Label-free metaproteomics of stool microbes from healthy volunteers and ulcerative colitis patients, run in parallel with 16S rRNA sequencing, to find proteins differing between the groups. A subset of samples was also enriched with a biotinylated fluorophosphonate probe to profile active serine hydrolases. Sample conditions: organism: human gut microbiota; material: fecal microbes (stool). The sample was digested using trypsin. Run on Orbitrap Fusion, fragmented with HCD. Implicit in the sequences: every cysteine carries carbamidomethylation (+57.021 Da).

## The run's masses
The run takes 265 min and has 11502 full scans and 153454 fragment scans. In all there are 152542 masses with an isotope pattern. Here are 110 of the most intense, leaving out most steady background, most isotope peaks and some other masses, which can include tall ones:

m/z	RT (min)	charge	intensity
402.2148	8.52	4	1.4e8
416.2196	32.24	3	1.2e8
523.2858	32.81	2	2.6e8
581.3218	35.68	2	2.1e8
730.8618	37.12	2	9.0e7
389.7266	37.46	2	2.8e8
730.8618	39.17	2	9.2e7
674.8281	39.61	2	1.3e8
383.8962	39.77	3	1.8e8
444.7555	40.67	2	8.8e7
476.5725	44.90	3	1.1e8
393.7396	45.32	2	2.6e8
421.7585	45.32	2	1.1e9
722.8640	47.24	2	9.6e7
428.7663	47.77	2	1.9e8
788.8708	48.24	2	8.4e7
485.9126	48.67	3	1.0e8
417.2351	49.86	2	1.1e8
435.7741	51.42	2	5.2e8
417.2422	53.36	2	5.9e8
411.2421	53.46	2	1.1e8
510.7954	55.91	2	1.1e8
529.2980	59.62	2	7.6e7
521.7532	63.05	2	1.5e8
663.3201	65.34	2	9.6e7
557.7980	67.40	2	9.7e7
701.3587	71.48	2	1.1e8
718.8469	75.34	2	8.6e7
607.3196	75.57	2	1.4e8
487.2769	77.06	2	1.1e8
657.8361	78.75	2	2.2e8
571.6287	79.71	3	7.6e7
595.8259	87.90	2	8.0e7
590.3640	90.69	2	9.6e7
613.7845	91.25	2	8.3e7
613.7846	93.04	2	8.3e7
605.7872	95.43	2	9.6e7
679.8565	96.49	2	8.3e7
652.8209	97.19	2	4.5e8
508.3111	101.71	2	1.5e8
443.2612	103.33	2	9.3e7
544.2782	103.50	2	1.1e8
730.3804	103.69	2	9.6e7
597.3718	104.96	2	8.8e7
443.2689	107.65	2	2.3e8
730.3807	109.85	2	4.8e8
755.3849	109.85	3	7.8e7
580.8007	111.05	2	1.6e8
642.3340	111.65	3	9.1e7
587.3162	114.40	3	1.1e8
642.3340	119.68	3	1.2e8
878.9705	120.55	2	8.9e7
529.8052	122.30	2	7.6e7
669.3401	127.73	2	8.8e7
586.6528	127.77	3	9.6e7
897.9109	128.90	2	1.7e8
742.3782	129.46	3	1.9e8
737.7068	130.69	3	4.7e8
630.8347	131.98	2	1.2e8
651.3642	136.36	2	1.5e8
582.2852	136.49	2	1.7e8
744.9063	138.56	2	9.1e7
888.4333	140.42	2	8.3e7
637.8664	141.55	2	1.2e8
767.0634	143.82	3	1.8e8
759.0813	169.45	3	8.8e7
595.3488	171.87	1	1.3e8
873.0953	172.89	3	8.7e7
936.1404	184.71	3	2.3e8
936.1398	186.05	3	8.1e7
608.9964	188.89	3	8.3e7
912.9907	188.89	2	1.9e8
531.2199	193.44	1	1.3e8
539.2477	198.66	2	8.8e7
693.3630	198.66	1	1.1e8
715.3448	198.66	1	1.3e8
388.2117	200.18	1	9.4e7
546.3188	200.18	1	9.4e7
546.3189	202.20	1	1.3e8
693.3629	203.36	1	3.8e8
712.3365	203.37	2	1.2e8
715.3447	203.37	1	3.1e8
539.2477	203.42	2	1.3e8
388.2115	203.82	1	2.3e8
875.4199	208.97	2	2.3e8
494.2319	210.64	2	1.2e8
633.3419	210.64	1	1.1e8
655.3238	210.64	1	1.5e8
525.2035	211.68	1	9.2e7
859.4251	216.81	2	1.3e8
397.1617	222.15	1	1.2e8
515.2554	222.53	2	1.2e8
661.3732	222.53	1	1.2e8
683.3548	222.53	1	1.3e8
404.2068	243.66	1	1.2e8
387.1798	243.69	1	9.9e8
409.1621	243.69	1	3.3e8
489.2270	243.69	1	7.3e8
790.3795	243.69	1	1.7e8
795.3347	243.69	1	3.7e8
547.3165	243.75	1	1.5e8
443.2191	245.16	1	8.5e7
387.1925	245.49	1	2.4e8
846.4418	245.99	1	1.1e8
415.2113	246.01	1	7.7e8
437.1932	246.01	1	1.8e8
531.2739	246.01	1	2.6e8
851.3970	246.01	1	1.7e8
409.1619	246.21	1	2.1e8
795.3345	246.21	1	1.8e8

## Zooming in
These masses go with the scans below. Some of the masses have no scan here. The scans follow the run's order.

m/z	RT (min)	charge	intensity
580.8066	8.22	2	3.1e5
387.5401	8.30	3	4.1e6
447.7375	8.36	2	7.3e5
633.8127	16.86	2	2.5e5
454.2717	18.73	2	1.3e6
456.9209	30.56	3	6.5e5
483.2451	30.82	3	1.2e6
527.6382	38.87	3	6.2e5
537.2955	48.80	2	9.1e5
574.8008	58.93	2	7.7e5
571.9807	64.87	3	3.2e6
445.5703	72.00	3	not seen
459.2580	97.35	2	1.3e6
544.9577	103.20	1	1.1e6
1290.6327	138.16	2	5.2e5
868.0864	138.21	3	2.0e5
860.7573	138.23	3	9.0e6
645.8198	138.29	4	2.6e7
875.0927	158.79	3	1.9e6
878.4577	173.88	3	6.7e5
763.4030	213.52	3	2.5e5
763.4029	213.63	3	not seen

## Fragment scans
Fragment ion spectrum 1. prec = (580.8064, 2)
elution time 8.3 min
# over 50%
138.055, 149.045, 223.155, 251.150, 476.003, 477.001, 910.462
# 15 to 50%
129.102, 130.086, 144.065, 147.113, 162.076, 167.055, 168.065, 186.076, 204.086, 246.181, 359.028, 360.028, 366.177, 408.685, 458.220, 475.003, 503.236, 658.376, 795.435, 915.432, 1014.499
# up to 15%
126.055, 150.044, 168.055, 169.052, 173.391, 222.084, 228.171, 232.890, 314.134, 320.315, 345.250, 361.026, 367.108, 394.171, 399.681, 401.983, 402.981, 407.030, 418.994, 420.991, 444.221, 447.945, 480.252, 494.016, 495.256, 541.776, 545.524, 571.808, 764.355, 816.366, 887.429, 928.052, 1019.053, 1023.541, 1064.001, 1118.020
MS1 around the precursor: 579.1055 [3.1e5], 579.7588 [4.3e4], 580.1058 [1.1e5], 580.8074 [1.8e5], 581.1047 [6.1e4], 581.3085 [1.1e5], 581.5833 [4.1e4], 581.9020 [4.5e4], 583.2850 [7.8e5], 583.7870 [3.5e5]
Peptide: HIDHPSEVVK - 99%
Fragment ions:
- 223.16: a2
- 910.46: y8
- 251.15: b2
- 458.22: b8(2+)
- 408.69: b7(2+)
- 147.11: y1
- 129.10: y1-18
- 658.38: y6
- 1014.50: b9
- 795.44: y7
- 366.18: b3
- 246.18: y2
- 503.24: b4
- 915.43: b8
- 130.09: y1-17
- 816.37: b7
- 399.68: b7-18(2+)
- 1023.54: y9
- 345.25: y3
- 314.13: int. PSE
- 228.17: y2-18

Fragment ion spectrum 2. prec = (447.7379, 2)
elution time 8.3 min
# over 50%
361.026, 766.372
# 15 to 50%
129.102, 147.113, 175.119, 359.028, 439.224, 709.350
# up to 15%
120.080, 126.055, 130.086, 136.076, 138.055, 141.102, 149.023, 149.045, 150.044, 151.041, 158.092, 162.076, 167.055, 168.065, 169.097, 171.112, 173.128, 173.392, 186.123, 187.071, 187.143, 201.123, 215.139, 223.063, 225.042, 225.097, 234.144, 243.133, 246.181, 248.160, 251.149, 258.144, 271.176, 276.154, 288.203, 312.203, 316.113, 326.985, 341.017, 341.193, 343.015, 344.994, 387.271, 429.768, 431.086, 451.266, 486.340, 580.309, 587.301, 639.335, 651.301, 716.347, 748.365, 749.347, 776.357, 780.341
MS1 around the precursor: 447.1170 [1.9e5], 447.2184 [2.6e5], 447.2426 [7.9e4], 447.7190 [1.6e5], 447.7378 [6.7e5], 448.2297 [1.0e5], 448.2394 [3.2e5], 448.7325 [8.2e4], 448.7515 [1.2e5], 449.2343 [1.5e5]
Peptide: KGEEYLR - 99%
Fragment ions:
- 766.37: y6
- 439.22: precursor-17(2+)
- 175.12: y1
- 709.35: y5
- 580.31: y4
- 451.27: y3
- 136.08: Y immonium
- 271.18: y2-17
- 158.09: y1-17
- 316.11: int. GEE
- 186.12: b2
- 169.10: b2-17
- 749.35: y6-17
- 748.37: y6-18
- 288.20: y2

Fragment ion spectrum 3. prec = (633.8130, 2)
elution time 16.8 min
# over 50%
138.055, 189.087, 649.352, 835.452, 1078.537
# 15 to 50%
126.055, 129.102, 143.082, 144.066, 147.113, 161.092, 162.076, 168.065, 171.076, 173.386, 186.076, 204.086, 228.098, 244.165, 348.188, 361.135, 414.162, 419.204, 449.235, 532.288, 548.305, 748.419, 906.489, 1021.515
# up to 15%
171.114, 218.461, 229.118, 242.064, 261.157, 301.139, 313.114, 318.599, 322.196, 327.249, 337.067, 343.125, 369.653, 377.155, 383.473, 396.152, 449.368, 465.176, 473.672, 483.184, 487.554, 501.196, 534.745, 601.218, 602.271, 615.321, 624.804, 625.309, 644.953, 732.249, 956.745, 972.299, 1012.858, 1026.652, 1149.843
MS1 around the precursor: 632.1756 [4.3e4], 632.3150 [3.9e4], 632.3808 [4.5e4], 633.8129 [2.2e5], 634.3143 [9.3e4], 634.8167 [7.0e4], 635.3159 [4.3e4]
Peptide: STGDASVTVTSGGK - 99%
Fragment ions:
- 835.45: y9
- 649.35: y7
- 1078.54: y12
- 189.09: b2
- 449.24: y5
- 161.09: a2
- 748.42: y8
- 906.49: y10
- 548.31: y6
- 361.14: b4
- 348.19: y4
- 228.10: b3-18
- 414.16: b5-18
- 129.10: y1-18
- 1021.52: y11
- 171.08: b2-18
- 147.11: y1
- 261.16: y3
- 625.31: precursor-18(2+) isotope
- 343.13: b4-18
- 501.20: b6-18
- 624.80: precursor-18(2+)

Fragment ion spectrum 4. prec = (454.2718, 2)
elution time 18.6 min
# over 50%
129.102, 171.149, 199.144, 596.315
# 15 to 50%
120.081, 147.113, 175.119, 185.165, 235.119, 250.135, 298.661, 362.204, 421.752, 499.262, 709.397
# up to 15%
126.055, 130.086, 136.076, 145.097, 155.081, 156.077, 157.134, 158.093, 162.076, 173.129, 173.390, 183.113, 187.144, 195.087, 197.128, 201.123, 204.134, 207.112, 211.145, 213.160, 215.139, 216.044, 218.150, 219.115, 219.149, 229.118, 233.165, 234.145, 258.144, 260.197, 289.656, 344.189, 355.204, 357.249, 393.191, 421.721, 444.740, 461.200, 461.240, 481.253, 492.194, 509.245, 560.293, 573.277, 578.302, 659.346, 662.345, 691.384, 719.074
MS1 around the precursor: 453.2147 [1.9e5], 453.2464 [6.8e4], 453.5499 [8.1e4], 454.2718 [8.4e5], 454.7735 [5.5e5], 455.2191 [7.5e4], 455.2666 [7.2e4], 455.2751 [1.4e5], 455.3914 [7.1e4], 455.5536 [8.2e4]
Peptide: VVLPHGTGK - 99%
Fragment ions:
- 171.15: a2
- 596.32: y6
- 199.14: b2
- 129.10: y1-18
- 709.40: y7
- 298.66: y6(2+)
- 499.26: y5
- 185.17: int. VL-28
- 250.14: y5(2+)
- 362.20: y4
- 147.11: y1
- 235.12: int. PH
- 130.09: y1-17
- 578.30: y6-18
- 481.25: y5-18
- 691.38: y7-18
- 213.16: int. VL
- 289.66: y6-18(2+)
- 204.13: y2
- 195.09: int. HG
- 355.20: y7(2+)
- 211.15: int. LP
- 344.19: y4-18
- 393.19: int. PHGT

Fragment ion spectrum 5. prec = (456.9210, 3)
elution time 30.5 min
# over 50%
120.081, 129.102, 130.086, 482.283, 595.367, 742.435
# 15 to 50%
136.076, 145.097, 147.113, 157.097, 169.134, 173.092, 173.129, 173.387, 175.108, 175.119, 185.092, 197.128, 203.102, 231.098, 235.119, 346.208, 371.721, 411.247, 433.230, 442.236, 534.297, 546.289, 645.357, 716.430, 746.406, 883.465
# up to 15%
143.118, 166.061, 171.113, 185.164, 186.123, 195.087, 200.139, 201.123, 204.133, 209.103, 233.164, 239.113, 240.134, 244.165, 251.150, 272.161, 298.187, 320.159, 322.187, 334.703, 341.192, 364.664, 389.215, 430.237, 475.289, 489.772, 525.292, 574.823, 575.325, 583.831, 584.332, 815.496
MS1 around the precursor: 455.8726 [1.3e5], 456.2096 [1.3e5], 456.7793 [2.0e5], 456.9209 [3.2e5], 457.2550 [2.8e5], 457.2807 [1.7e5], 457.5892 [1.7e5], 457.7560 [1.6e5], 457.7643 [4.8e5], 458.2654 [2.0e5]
Peptide: TTVALHIAAESQK - 90%
Fragment ions:
- 129.10: y1-18
- 130.09: y1-17
- 147.11: y1
- 175.11: a2
- 173.09: y3-17(2+)
- 746.41: y7
- 433.23: y8-18(2+)
- 442.24: y8(2+)
- 203.10: b2
- 185.09: b2-18
- 883.47: y8
- 534.30: y10(2+)
- 525.29: y10-18(2+)
- 272.16: int. TVA
- 322.19: int. ALH
- 575.33: y11-18(2+) isotope
- 574.82: y11-18(2+)
- 583.83: y11(2+)
- 489.77: y9-18(2+)

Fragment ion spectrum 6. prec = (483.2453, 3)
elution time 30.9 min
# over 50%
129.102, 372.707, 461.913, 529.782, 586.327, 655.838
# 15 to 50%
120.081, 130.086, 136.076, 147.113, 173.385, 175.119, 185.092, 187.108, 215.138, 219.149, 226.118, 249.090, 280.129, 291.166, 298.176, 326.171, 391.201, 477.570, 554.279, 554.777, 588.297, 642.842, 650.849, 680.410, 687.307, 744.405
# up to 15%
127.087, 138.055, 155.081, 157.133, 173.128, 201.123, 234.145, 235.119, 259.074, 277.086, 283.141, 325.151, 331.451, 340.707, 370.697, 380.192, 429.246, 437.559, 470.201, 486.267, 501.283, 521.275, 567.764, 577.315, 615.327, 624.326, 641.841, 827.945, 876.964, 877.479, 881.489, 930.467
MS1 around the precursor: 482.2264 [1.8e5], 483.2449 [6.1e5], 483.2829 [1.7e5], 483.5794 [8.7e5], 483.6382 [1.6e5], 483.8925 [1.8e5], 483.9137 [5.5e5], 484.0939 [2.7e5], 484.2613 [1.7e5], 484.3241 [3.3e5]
Peptide: M(+15.99)ELSNLRPAEGSK - 99%
Fragment ions:
- 461.91: precursor-64(3+)
- 529.78: y10(2+)
- 129.10: y1-18
- 372.71: y7(2+)
- 586.33: y11(2+)
- 147.11: y1
- 130.09: y1-17
- 744.41: y7
- 588.30: y6
- 650.85: y12(2+)
- 291.17: y3
- 687.31: b6-17
- 249.09: a2
- 477.57: precursor-17(3+)
- 326.17: b3-64
- 234.15: y2
- 641.84: y12-18(2+)
- 486.27: y9(2+)
- 521.28: y10-17(2+)
- 429.25: y8(2+)
- 577.32: y11-18(2+)
- 277.09: b2
- 259.07: b2-18

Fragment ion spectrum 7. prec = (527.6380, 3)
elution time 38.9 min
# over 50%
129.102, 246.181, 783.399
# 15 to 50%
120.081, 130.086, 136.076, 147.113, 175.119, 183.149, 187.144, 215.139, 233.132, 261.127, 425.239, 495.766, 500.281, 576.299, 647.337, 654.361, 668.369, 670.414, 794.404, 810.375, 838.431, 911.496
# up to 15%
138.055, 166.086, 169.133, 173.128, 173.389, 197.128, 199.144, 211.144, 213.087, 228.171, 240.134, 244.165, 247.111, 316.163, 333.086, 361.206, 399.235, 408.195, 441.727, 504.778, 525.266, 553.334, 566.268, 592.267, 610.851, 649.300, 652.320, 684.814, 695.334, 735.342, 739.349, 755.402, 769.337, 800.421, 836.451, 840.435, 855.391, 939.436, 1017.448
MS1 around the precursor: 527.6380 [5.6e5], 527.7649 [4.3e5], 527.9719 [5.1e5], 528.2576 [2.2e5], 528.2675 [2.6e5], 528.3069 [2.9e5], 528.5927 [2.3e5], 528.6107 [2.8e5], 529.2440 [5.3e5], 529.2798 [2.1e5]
Peptide: REITPGEKPIVDVK - 99%
Fragment ions:
- 129.10: y1-18
- 246.18: y2
- 783.40: b7
- 670.41: y6
- 668.37: b12(2+)
- 147.11: y1
- 500.28: b4
- 425.24: int. PIVD
- 130.09: y1-17
- 911.50: b8
- 654.36: b6
- 228.17: y2-18
- 755.40: a7
- 399.24: b3
- 361.21: y3
- 504.78: b9(2+)
- 610.85: b11(2+)

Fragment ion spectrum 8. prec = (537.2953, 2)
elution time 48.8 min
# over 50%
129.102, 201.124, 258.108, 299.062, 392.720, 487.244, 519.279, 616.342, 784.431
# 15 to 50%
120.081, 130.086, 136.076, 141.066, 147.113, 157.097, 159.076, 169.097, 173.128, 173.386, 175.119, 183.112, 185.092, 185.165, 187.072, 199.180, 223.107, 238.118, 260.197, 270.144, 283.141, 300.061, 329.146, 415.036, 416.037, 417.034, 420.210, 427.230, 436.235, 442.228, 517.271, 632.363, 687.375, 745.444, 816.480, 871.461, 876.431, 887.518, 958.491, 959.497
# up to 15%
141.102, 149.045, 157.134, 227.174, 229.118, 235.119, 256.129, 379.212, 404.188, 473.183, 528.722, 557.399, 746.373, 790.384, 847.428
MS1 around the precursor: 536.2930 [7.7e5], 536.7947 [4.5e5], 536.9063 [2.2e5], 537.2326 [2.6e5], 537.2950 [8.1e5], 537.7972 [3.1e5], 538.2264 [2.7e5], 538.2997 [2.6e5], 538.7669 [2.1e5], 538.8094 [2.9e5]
Peptide: ADAALIVGTDK - 99%
Fragment ions:
- 519.28: y5
- 258.11: b3
- 129.10: y1-18
- 745.44: y7
- 632.36: y6
- 187.07: b2
- 147.11: y1
- 420.21: y4
- 816.48: y8
- 159.08: a2
- 887.52: y9
- 329.15: b4
- 442.23: b5
- 130.09: y1-17

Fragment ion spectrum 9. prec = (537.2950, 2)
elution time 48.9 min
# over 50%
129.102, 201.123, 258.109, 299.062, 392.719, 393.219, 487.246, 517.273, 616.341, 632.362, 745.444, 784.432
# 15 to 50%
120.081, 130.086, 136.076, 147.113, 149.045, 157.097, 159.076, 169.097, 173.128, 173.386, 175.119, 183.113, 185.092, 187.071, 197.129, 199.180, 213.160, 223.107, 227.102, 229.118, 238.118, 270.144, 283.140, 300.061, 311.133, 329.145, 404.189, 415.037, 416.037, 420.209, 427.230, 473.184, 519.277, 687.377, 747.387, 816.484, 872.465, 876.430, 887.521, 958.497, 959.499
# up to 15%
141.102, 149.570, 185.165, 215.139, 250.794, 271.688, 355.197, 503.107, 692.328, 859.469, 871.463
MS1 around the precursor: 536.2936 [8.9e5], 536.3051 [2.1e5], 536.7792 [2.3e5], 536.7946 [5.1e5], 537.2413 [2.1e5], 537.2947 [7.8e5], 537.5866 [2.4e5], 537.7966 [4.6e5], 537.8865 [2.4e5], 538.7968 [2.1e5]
Same precursor as scan 8 and at about the same time. Shared peaks include that scan's b4, y1, y4, y5, y6, y7, y8 and y9.
Peptide: ADAALIVGTDK - 99%
Fragment ions:
- 129.10: y1-18
- 632.36: y6
- 745.44: y7
- 258.11: b3
- 519.28: y5
- 147.11: y1
- 159.08: a2
- 420.21: y4
- 187.07: b2
- 329.15: b4
- 816.48: y8
- 311.13: b4-18
- 130.09: y1-17
- 887.52: y9

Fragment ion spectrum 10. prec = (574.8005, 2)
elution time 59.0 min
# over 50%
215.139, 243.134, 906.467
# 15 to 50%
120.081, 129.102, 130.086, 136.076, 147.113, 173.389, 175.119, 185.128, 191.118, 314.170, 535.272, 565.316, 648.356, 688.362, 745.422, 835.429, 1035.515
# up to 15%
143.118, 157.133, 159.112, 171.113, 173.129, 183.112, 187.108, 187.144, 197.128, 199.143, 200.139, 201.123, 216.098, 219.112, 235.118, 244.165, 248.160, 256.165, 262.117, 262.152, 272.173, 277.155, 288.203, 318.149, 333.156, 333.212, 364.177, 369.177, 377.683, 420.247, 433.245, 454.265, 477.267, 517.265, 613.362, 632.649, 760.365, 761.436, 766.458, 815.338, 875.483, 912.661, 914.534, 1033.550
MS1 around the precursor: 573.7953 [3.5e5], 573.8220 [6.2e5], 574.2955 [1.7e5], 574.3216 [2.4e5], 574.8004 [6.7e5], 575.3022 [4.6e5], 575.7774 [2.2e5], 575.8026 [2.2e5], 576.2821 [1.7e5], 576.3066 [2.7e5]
Peptide: LEAFNPGSSVK - 99%
Fragment ions:
- 215.14: a2
- 906.47: y9
- 243.13: b2
- 688.36: y7
- 835.43: y8
- 314.17: b3
- 129.10: y1-18
- 147.11: y1
- 120.08: F immonium
- 1035.52: y10
- 191.12: int. AF-28
- 130.09: y1-17
- 159.11: int. SV-28
- 333.16: int. AFN
- 219.11: int. AF
- 262.12: int. FN
- 477.27: y5
- 333.21: y3
- 187.11: int. SV
- 420.25: y4
Further peaks fit a co-eluting peptide: LGTNIITGETK (2+, m/z 573.82): b2 171.11, y2 248.16, y5 535.27, y6 648.36, y7 761.44, y8 875.48, y10 1033.55

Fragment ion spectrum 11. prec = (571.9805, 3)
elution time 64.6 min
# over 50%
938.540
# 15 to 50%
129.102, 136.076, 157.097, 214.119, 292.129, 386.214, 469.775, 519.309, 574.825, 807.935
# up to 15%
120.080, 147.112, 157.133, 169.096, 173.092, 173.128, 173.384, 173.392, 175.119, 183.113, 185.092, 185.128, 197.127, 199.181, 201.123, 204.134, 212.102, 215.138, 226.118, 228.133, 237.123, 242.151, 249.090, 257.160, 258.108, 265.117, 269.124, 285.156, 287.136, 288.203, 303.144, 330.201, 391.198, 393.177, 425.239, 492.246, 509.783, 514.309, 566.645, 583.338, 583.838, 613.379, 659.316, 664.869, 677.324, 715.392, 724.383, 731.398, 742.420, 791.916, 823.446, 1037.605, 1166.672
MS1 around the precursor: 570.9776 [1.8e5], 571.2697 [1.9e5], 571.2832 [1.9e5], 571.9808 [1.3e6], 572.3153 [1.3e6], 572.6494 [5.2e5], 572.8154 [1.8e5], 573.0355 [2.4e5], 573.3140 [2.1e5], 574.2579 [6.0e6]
Peptide: VGGATYQVPVEVKPNR - 99%
Fragment ions:
- 938.54: y8
- 469.78: y8(2+)
- 292.13: int. YQ
- 136.08: Y immonium
- 129.10: a2
- 214.12: b3
- 519.31: y9(2+)
- 157.10: b2
- 386.21: y3
- 574.83: y10-17(2+)
- 807.94: y15(2+)
- 393.18: int. TYQ
- 1037.61: y9
- 715.39: y12(2+)
- 257.16: a4
- 175.12: y1
- 664.87: b13(2+)
- 742.42: y6
- 237.12: int. TY-28
- 583.84: y10(2+) isotope
- 677.32: b7
- 659.32: b7-18
- 583.34: y10(2+)
- 197.13: int. VP
- 514.31: y4
- 613.38: y5
- 391.20: int. YQV
- 425.24: int. VPVE
- 212.10: int. PN
- 287.14: int. GGAT
- 173.09: int. AT
- 265.12: int. TY
- 228.13: int. QV
- 492.25: int. TYQV
- 285.16: b4

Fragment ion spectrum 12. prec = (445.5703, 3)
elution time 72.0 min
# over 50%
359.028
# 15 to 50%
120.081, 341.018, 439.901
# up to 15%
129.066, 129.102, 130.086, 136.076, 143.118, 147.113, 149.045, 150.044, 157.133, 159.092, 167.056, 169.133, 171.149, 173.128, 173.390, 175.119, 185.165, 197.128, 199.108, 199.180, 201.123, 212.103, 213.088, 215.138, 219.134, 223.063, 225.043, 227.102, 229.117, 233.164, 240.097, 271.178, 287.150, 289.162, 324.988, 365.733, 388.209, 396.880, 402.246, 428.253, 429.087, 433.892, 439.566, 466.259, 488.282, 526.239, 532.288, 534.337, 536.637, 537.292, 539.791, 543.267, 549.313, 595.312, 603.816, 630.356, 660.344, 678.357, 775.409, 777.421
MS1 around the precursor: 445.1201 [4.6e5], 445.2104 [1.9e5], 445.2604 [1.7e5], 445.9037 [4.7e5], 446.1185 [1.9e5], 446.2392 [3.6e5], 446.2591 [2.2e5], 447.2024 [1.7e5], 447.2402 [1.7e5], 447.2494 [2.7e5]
Peptide: QQFRPEFLNR - 99%
Fragment ions:
- 120.08: F immonium
- 439.90: precursor-18(3+) isotope
- 439.57: precursor-18(3+)
- 175.12: y1
- 539.79: y8(2+)
- 775.41: y6
- 466.26: y7(2+)
- 402.25: y3
- 549.31: y4
- 289.16: y2
- 240.10: b2-17
- 660.34: y5-18
- 595.31: y9-17(2+)
- 678.36: y5
- 543.27: b4-17
- 603.82: y9(2+)
- 388.21: y6(2+)
- 532.29: y4-17

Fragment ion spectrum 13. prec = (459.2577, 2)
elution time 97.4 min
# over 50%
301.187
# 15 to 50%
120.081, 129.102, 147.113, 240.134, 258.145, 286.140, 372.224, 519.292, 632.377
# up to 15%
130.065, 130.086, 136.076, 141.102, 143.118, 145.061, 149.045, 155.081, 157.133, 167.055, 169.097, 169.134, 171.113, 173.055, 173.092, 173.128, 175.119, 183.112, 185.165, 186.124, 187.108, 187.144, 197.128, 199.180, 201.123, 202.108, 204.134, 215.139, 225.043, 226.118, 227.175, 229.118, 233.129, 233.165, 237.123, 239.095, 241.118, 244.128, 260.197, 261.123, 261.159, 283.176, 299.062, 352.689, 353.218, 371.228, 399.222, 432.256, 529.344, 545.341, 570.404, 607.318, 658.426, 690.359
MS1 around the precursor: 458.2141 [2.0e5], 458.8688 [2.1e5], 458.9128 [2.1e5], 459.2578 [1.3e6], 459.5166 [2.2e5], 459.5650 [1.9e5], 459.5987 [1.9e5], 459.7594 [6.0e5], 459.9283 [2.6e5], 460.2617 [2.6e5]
Peptide: N(+0.98)GILFAPGK - 98%
Fragment ions:
- 301.19: y3
- 632.38: y6
- 372.22: y4
- 129.10: y1-18
- 120.08: F immonium
- 258.15: a3
- 519.29: y5
- 286.14: b3
- 147.11: y1
- 199.18: int. IL-28
- 204.13: y2
- 130.09: y1-17
- 283.18: y3-18
- 143.12: int. GI-28
- 371.23: a4
- 227.18: int. IL
- 173.06: b2
- 261.16: int. LF
- 187.11: y2-17
- 145.06: a2
- 233.17: int. LF-28
- 186.12: y2-18
- 171.11: int. GI
- 141.10: int. AP-28
- 155.08: int. PG
- 226.12: int. APG
- 169.10: int. AP
- 399.22: b4

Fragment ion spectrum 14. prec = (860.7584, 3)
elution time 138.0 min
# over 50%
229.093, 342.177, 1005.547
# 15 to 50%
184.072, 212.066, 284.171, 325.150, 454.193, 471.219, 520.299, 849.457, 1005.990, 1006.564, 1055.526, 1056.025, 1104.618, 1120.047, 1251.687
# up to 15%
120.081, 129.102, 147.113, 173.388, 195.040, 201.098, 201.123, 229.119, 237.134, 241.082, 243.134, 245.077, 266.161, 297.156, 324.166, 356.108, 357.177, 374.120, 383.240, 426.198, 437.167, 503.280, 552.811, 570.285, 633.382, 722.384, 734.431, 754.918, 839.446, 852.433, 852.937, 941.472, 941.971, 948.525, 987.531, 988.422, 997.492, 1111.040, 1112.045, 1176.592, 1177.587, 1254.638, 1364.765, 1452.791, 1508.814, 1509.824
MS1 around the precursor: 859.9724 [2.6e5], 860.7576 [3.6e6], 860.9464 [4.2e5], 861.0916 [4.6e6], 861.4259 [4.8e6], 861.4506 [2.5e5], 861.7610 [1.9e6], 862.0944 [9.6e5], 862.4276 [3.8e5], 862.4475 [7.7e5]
Peptide: NNLEVEDEEGSLFVGVDTIHVHK - 99%
Fragment ions:
- 229.09: b2
- 1005.55: y9
- 342.18: b3
- 212.07: b2-17
- 471.22: b4
- 1251.69: y11
- 1056.03: y19(2+) isotope
- 1104.62: y10
- 849.46: y7
- 520.30: y4
- 325.15: b3-17
- 1005.99: y18(2+)
- 284.17: y2
- 454.19: b4-17
- 1055.53: y19(2+)
- 1120.05: y20(2+)
- 734.43: y6
- 120.08: F immonium
- 570.29: b5
- 243.13: int. LE
- 1176.59: y21(2+)
- 374.12: int. EDE
- 948.53: y8
- 941.97: y17(2+) isotope
- 245.08: int. ED
- 1509.82: y14 isotope
- 147.11: y1
- 1364.77: y12
- 383.24: y3
- 1111.04: y20-18(2+)
- 201.10: a2
- 1508.81: y14
- 552.81: y10(2+)
- 941.47: y17(2+)
- 503.28: y9(2+)
- 987.53: y9-18
- 129.10: y1-18
- 237.13: int. HV
- 266.16: y2-18
- 229.12: int. EV
- 357.18: int. NLE
- 356.11: int. EDE-18
- 754.92: y14(2+)
- 324.17: b3-18
- 201.12: int. SL
- 633.38: y5

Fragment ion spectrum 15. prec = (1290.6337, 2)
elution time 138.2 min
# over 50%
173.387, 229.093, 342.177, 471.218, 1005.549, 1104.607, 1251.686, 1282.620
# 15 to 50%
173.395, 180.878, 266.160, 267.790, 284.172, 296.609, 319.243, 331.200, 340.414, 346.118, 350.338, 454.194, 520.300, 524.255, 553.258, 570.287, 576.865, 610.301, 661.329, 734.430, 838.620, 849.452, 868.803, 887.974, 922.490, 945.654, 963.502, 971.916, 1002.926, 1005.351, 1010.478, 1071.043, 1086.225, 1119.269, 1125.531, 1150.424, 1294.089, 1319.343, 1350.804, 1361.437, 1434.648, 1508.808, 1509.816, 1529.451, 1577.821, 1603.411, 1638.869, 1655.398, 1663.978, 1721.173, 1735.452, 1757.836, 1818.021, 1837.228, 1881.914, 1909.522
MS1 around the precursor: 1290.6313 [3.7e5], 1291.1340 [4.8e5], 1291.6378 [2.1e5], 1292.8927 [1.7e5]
The same neutral mass as scan 14, in a different charge state and at about the same time. Recurring here: scan 14's y2, y4, y6, y7, y9, y10, y11 and y14.
Peptide: NNLEVEDEEGSLFVGVDTIHVHK - 99%
Fragment ions:
- 471.22: b4
- 1005.55: y9
- 229.09: b2
- 342.18: b3
- 1251.69: y11
- 1104.61: y10
- 520.30: y4
- 734.43: y6
- 284.17: y2
- 849.45: y7
- 1509.82: y14 isotope
- 570.29: b5
- 454.19: b4-17
- 1508.81: y14
- 1881.91: y17
- 553.26: b5-17
- 266.16: y2-18

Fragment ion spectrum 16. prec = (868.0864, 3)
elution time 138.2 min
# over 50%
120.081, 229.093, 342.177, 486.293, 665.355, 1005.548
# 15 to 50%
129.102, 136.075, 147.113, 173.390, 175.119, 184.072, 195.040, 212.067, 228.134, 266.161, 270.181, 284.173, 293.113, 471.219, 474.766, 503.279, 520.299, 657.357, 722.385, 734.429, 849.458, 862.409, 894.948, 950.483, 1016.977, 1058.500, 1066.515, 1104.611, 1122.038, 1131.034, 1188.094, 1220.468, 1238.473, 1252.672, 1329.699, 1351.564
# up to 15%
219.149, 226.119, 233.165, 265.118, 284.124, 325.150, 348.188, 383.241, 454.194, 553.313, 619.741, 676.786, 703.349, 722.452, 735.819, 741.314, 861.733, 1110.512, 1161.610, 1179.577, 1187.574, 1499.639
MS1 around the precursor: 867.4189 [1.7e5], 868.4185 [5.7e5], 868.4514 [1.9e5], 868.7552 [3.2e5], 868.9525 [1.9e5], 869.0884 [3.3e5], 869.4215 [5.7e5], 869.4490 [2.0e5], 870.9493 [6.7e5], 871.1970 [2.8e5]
Relative to scan 14, the neutral mass is about 21.98 Da heavier. The peaks in common include that scan's y2, y3, y4, y6, y7, y9, y9(2+) and y10. Moved by the same mass, divided by the ion's charge: scan 14's y18(2+) to 1016.98, y19(2+) to 1066.52, y20(2+) to 1131.03, y21(2+) to 1187.57.
Peptide: NNLEVEDEEGSLFVGVDTIHVHK with a sodium ion in place of a proton (+21.982 Da) (unlocalised) - 90%
Fragment ions:
- 1005.55: y9
- 229.09: b2
- 342.18: b3
- 120.08: F immonium
- 849.46: y7
- 284.17: y2
- 1066.52: y19(2+)
- 1131.03: y20(2+)
- 1016.98: y18(2+)
- 1104.61: y10
- 520.30: y4
- 1351.56: b12
- 147.11: y1
- 129.10: y1-18
- 266.16: y2-18
- 503.28: y9(2+)
- 212.07: b2-17
- 471.22: b4
- 228.13: int. NL
- 734.43: y6
- 1122.04: y20-18(2+)
- 862.41: precursor-17(3+)
- 894.95: y16(2+)
- 1220.47: b11-18
- 1238.47: b11
- 474.77: y8(2+)
- 325.15: b3-17
- 383.24: y3
- 1110.51: b20(2+)
- 1187.57: y21(2+)
- 454.19: b4-17

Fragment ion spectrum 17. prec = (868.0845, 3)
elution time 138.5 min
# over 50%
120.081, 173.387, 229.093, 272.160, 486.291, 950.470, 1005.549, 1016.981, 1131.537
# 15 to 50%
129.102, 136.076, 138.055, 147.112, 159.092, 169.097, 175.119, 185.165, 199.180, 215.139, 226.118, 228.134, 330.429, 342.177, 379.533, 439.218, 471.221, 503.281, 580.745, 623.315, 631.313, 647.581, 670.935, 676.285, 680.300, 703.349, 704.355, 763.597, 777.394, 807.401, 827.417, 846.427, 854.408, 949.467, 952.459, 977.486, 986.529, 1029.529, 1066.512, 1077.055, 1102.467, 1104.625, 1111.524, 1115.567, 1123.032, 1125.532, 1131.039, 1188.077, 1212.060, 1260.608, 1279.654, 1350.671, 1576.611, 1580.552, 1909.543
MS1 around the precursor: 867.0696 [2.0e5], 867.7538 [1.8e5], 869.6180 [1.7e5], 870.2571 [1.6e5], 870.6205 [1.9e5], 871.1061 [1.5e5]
Peptide: NNLEVEDEEGSLFVGVDTIHVHK plus a sodium ion in place of a proton (+21.982 Da), site not determined - 40%
Fragment ions:
- 1005.55: y9
- 120.08: F immonium
- 1131.54: y20(2+) isotope
- 229.09: b2
- 1016.98: y18(2+)
- 1131.04: y20(2+)
- 147.11: y1
- 129.10: y1-18
- 1104.63: y10
- 1066.51: y19(2+)
- 471.22: b4
- 342.18: b3
- 952.46: y17(2+)
- 503.28: y9(2+)

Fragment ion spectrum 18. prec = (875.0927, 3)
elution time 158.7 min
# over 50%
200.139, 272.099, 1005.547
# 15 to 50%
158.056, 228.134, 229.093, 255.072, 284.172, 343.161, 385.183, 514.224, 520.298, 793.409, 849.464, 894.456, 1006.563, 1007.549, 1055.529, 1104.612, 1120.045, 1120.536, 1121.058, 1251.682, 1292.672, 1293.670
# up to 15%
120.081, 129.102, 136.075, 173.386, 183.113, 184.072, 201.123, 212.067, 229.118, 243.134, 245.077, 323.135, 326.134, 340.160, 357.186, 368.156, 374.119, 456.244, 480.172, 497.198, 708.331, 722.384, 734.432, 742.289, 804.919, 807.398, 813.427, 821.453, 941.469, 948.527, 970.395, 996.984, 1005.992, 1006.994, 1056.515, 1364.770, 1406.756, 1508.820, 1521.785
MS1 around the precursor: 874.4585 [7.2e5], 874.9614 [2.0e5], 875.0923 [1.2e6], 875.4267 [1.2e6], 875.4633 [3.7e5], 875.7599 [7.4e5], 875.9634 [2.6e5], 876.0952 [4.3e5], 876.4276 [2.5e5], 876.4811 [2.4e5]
Relative to scan 14, the neutral mass is about 43.00 Da heavier. The peaks in common include that scan's y10, y11, y12, y14, y17(2+), y18(2+), y19(2+) and y20(2+). Moved by the same mass: scan 14's b2 to 272.10, b3 to 385.18, b4 to 514.22.
Peptide: (+43.01)-NNLEVEDEEGSLFVGVDTIHVHK - 80%
Fragment ions:
- 272.10: b2
- 1005.55: y9
- 200.14: int. NL-28
- 385.18: b3
- 228.13: int. NL
- 1104.61: y10
- 1251.68: y11
- 255.07: b2-17
- 514.22: b4
- 520.30: y4
- 284.17: y2
- 1055.53: y19(2+)
- 158.06: b1
- 1120.05: y20(2+)
- 849.46: y7
- 497.20: b4-17
- 183.11: int. SL-18
- 120.08: F immonium
- 734.43: y6
- 201.12: int. SL
- 368.16: b3-17
- 357.19: a3
- 1005.99: y18(2+)
- 229.12: int. EV
- 948.53: y8
- 941.47: y17(2+)
- 1508.82: y14
- 996.98: y18-18(2+)
- 374.12: int. EDE
- 456.24: int. NLEV
- 245.08: int. ED
- 129.10: y1-18
- 243.13: int. LE
- 1364.77: y12

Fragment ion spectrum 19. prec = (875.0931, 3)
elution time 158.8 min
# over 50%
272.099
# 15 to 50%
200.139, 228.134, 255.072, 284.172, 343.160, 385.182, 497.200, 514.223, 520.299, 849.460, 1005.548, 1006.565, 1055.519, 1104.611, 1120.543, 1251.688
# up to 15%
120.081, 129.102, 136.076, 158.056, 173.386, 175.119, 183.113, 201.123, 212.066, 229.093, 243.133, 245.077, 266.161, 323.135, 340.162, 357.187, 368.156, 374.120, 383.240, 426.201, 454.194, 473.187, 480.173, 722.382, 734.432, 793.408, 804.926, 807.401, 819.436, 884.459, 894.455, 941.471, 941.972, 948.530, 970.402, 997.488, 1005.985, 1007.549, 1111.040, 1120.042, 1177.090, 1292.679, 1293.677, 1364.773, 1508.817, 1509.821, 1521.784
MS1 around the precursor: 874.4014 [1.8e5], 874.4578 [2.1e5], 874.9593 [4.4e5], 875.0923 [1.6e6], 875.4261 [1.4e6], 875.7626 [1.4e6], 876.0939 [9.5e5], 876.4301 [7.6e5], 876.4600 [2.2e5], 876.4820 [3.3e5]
Compared with scan 14, the neutral mass is about 43.00 Da heavier. The peaks in common include scan 14's y10, y11, y12, y14, y17(2+), y18(2+), y19(2+) and y20(2+). Moved by the same mass: that scan's b2 to 272.10, b3 to 385.18, b4 to 514.22.
Peptide: (+43.01)-NNLEVEDEEGSLFVGVDTIHVHK - 85%
Fragment ions:
- 272.10: b2
- 1005.55: y9
- 385.18: b3
- 255.07: b2-17
- 200.14: int. NL-28
- 1104.61: y10
- 1251.69: y11
- 228.13: int. NL
- 849.46: y7
- 284.17: y2
- 1055.52: y19(2+)
- 520.30: y4
- 514.22: b4
- 1120.54: y20(2+) isotope
- 497.20: b4-17
- 158.06: b1
- 1005.99: y18(2+)
- 734.43: y6
- 120.08: F immonium
- 357.19: a3
- 374.12: int. EDE
- 1120.04: y20(2+)
- 368.16: b3-17
- 383.24: y3
- 997.49: y18-17(2+)
- 266.16: y2-18
- 245.08: int. ED
- 941.97: y17(2+) isotope
- 1111.04: y20-18(2+)
- 1509.82: y14 isotope
- 948.53: y8
- 129.10: y1-18
- 473.19: int. EVED
- 183.11: int. SL-18
- 1364.77: y12
- 941.47: y17(2+)
- 1508.82: y14
- 819.44: y15(2+)
- 243.13: int. LE
- 201.12: int. SL

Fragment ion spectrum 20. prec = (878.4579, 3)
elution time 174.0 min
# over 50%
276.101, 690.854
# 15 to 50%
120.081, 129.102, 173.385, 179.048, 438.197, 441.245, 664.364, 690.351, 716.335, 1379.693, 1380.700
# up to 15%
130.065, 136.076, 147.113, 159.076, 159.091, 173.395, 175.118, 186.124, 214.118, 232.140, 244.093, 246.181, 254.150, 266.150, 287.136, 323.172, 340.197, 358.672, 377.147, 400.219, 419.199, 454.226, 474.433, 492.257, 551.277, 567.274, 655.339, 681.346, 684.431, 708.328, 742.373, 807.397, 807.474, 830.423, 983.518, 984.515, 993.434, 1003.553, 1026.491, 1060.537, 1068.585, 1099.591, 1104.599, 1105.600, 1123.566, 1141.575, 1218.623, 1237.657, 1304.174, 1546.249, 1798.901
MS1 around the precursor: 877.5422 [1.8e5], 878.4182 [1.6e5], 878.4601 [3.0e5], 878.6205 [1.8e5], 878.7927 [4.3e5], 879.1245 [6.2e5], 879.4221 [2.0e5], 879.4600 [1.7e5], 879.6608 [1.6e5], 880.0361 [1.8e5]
Peptide: SAQLGDAVQLASLPPAGDILPNKTPC - 90%
Fragment ions:
- 276.10: y2
- 690.85: y13(2+) isotope
- 690.35: y13(2+)
- 716.34: y6
- 438.20: int. PPAGD
- 1380.70: y13 isotope
- 1379.69: y13
- 441.25: int. PNKT
- 179.05: y1
- 742.37: b8
- 287.14: b3
- 377.15: y3
- 984.52: b10 isotope
- 400.22: b4
- 358.67: y6(2+)
- 983.52: b10
- 323.17: int. PPAG
- 1123.57: b12-18
- 159.08: b2
- 1141.58: b12
- 551.28: int. PPAGDI
- 340.20: int. PNK
- 681.35: y13-18(2+)
- 244.09: int. GDA
- 454.23: int. PAGDI
- 266.15: int. PPA

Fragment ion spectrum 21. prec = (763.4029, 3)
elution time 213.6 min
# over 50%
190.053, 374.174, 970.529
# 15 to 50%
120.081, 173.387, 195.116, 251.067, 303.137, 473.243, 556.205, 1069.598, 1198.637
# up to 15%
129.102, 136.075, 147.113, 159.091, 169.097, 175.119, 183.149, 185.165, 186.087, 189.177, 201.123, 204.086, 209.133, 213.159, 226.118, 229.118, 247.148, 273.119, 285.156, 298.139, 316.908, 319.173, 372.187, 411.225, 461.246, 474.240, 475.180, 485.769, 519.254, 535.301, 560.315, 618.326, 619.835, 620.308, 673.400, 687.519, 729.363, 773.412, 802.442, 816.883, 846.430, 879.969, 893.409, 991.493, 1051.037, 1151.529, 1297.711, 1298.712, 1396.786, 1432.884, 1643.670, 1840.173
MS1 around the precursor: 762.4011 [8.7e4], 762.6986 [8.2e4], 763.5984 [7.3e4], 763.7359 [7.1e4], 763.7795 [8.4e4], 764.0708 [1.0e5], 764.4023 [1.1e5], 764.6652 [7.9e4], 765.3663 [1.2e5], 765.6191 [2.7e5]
Peptide: (+42.01)-M(+15.99)LAVFSGQVVEVPAELVAAGSR - 99%
Fragment ions:
- 970.53: y10
- 374.17: b3
- 190.05: b1
- 303.14: b2
- 473.24: b4
- 1198.64: y12
- 120.08: F immonium
- 1069.60: y11
- 461.25: y5
- 485.77: y10(2+)
- 175.12: y1
- 201.12: int. VE-28
- 620.31: b5
- 991.49: b9
- 802.44: y8
- 273.12: int. SGQ
- 560.32: y6
- 285.16: int. GQV
- 411.23: int. PAEL
- 673.40: y7
- 1297.71: y13
- 229.12: int. VE
- 298.14: int. PAE
- 1396.79: y14
- 169.10: int. PA
- 319.17: y3
- 213.16: int. LV
- 535.30: y11(2+)
- 185.17: int. LV-28
- 186.09: int. GQ
- 372.19: int. SGQV

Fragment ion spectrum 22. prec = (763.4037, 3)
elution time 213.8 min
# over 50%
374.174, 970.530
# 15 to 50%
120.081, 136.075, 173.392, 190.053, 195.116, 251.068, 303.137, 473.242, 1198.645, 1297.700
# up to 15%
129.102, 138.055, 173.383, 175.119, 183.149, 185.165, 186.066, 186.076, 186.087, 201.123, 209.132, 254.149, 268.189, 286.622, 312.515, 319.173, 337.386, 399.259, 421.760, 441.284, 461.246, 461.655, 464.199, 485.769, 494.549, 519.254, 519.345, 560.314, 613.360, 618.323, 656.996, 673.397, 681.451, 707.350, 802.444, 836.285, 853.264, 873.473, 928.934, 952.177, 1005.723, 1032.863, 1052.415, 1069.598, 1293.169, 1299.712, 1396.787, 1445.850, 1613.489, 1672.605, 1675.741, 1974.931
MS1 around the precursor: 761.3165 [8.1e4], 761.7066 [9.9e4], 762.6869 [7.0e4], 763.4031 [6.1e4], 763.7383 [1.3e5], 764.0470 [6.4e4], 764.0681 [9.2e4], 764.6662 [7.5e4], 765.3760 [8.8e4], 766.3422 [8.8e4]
The same precursor as scan 21 and at about the same time. Recurring here: that scan's y7, y8, y10, y10(2+), y11, y12, y13 and y14.
Peptide: (+42.01)-M(+15.99)LAVFSGQVVEVPAELVAAGSR - 99%
Fragment ions:
- 970.53: y10
- 374.17: b3
- 190.05: b1
- 303.14: b2
- 473.24: b4
- 1198.65: y12
- 1297.70: y13
- 120.08: F immonium
- 461.25: y5
- 560.31: y6
- 873.47: y9
- 1069.60: y11
- 319.17: y3
- 175.12: y1
- 1396.79: y14
- 673.40: y7
- 802.44: y8
- 186.09: int. GQ
- 485.77: y10(2+)

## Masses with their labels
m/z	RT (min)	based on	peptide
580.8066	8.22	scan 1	HIDHPSEVVK
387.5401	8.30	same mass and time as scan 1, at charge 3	HIDHPSEVVK
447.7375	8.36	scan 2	KGEEYLR
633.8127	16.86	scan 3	STGDASVTVTSGGK
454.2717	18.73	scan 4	VVLPHGTGK
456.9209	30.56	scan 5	TTVALHIAAESQK
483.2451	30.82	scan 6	M(+15.99)ELSNLRPAEGSK
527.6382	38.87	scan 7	REITPGEKPIVDVK
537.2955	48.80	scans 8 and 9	ADAALIVGTDK
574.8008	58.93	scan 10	LEAFNPGSSVK
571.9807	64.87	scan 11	VGGATYQVPVEVKPNR
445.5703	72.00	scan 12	QQFRPEFLNR
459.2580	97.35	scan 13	N(+0.98)GILFAPGK
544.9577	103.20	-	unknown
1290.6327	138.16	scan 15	NNLEVEDEEGSLFVGVDTIHVHK
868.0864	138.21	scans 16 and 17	NNLEVEDEEGSLFVGVDTIHVHK, carrying a sodium ion in place of a proton (+21.982 Da) at an undetermined site
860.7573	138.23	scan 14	NNLEVEDEEGSLFVGVDTIHVHK
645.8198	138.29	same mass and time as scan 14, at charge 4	NNLEVEDEEGSLFVGVDTIHVHK
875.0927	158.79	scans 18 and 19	(+43.01)-NNLEVEDEEGSLFVGVDTIHVHK
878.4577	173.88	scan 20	SAQLGDAVQLASLPPAGDILPNKTPC
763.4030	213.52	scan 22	(+42.01)-M(+15.99)LAVFSGQVVEVPAELVAAGSR
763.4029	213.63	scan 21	(+42.01)-M(+15.99)LAVFSGQVVEVPAELVAAGSR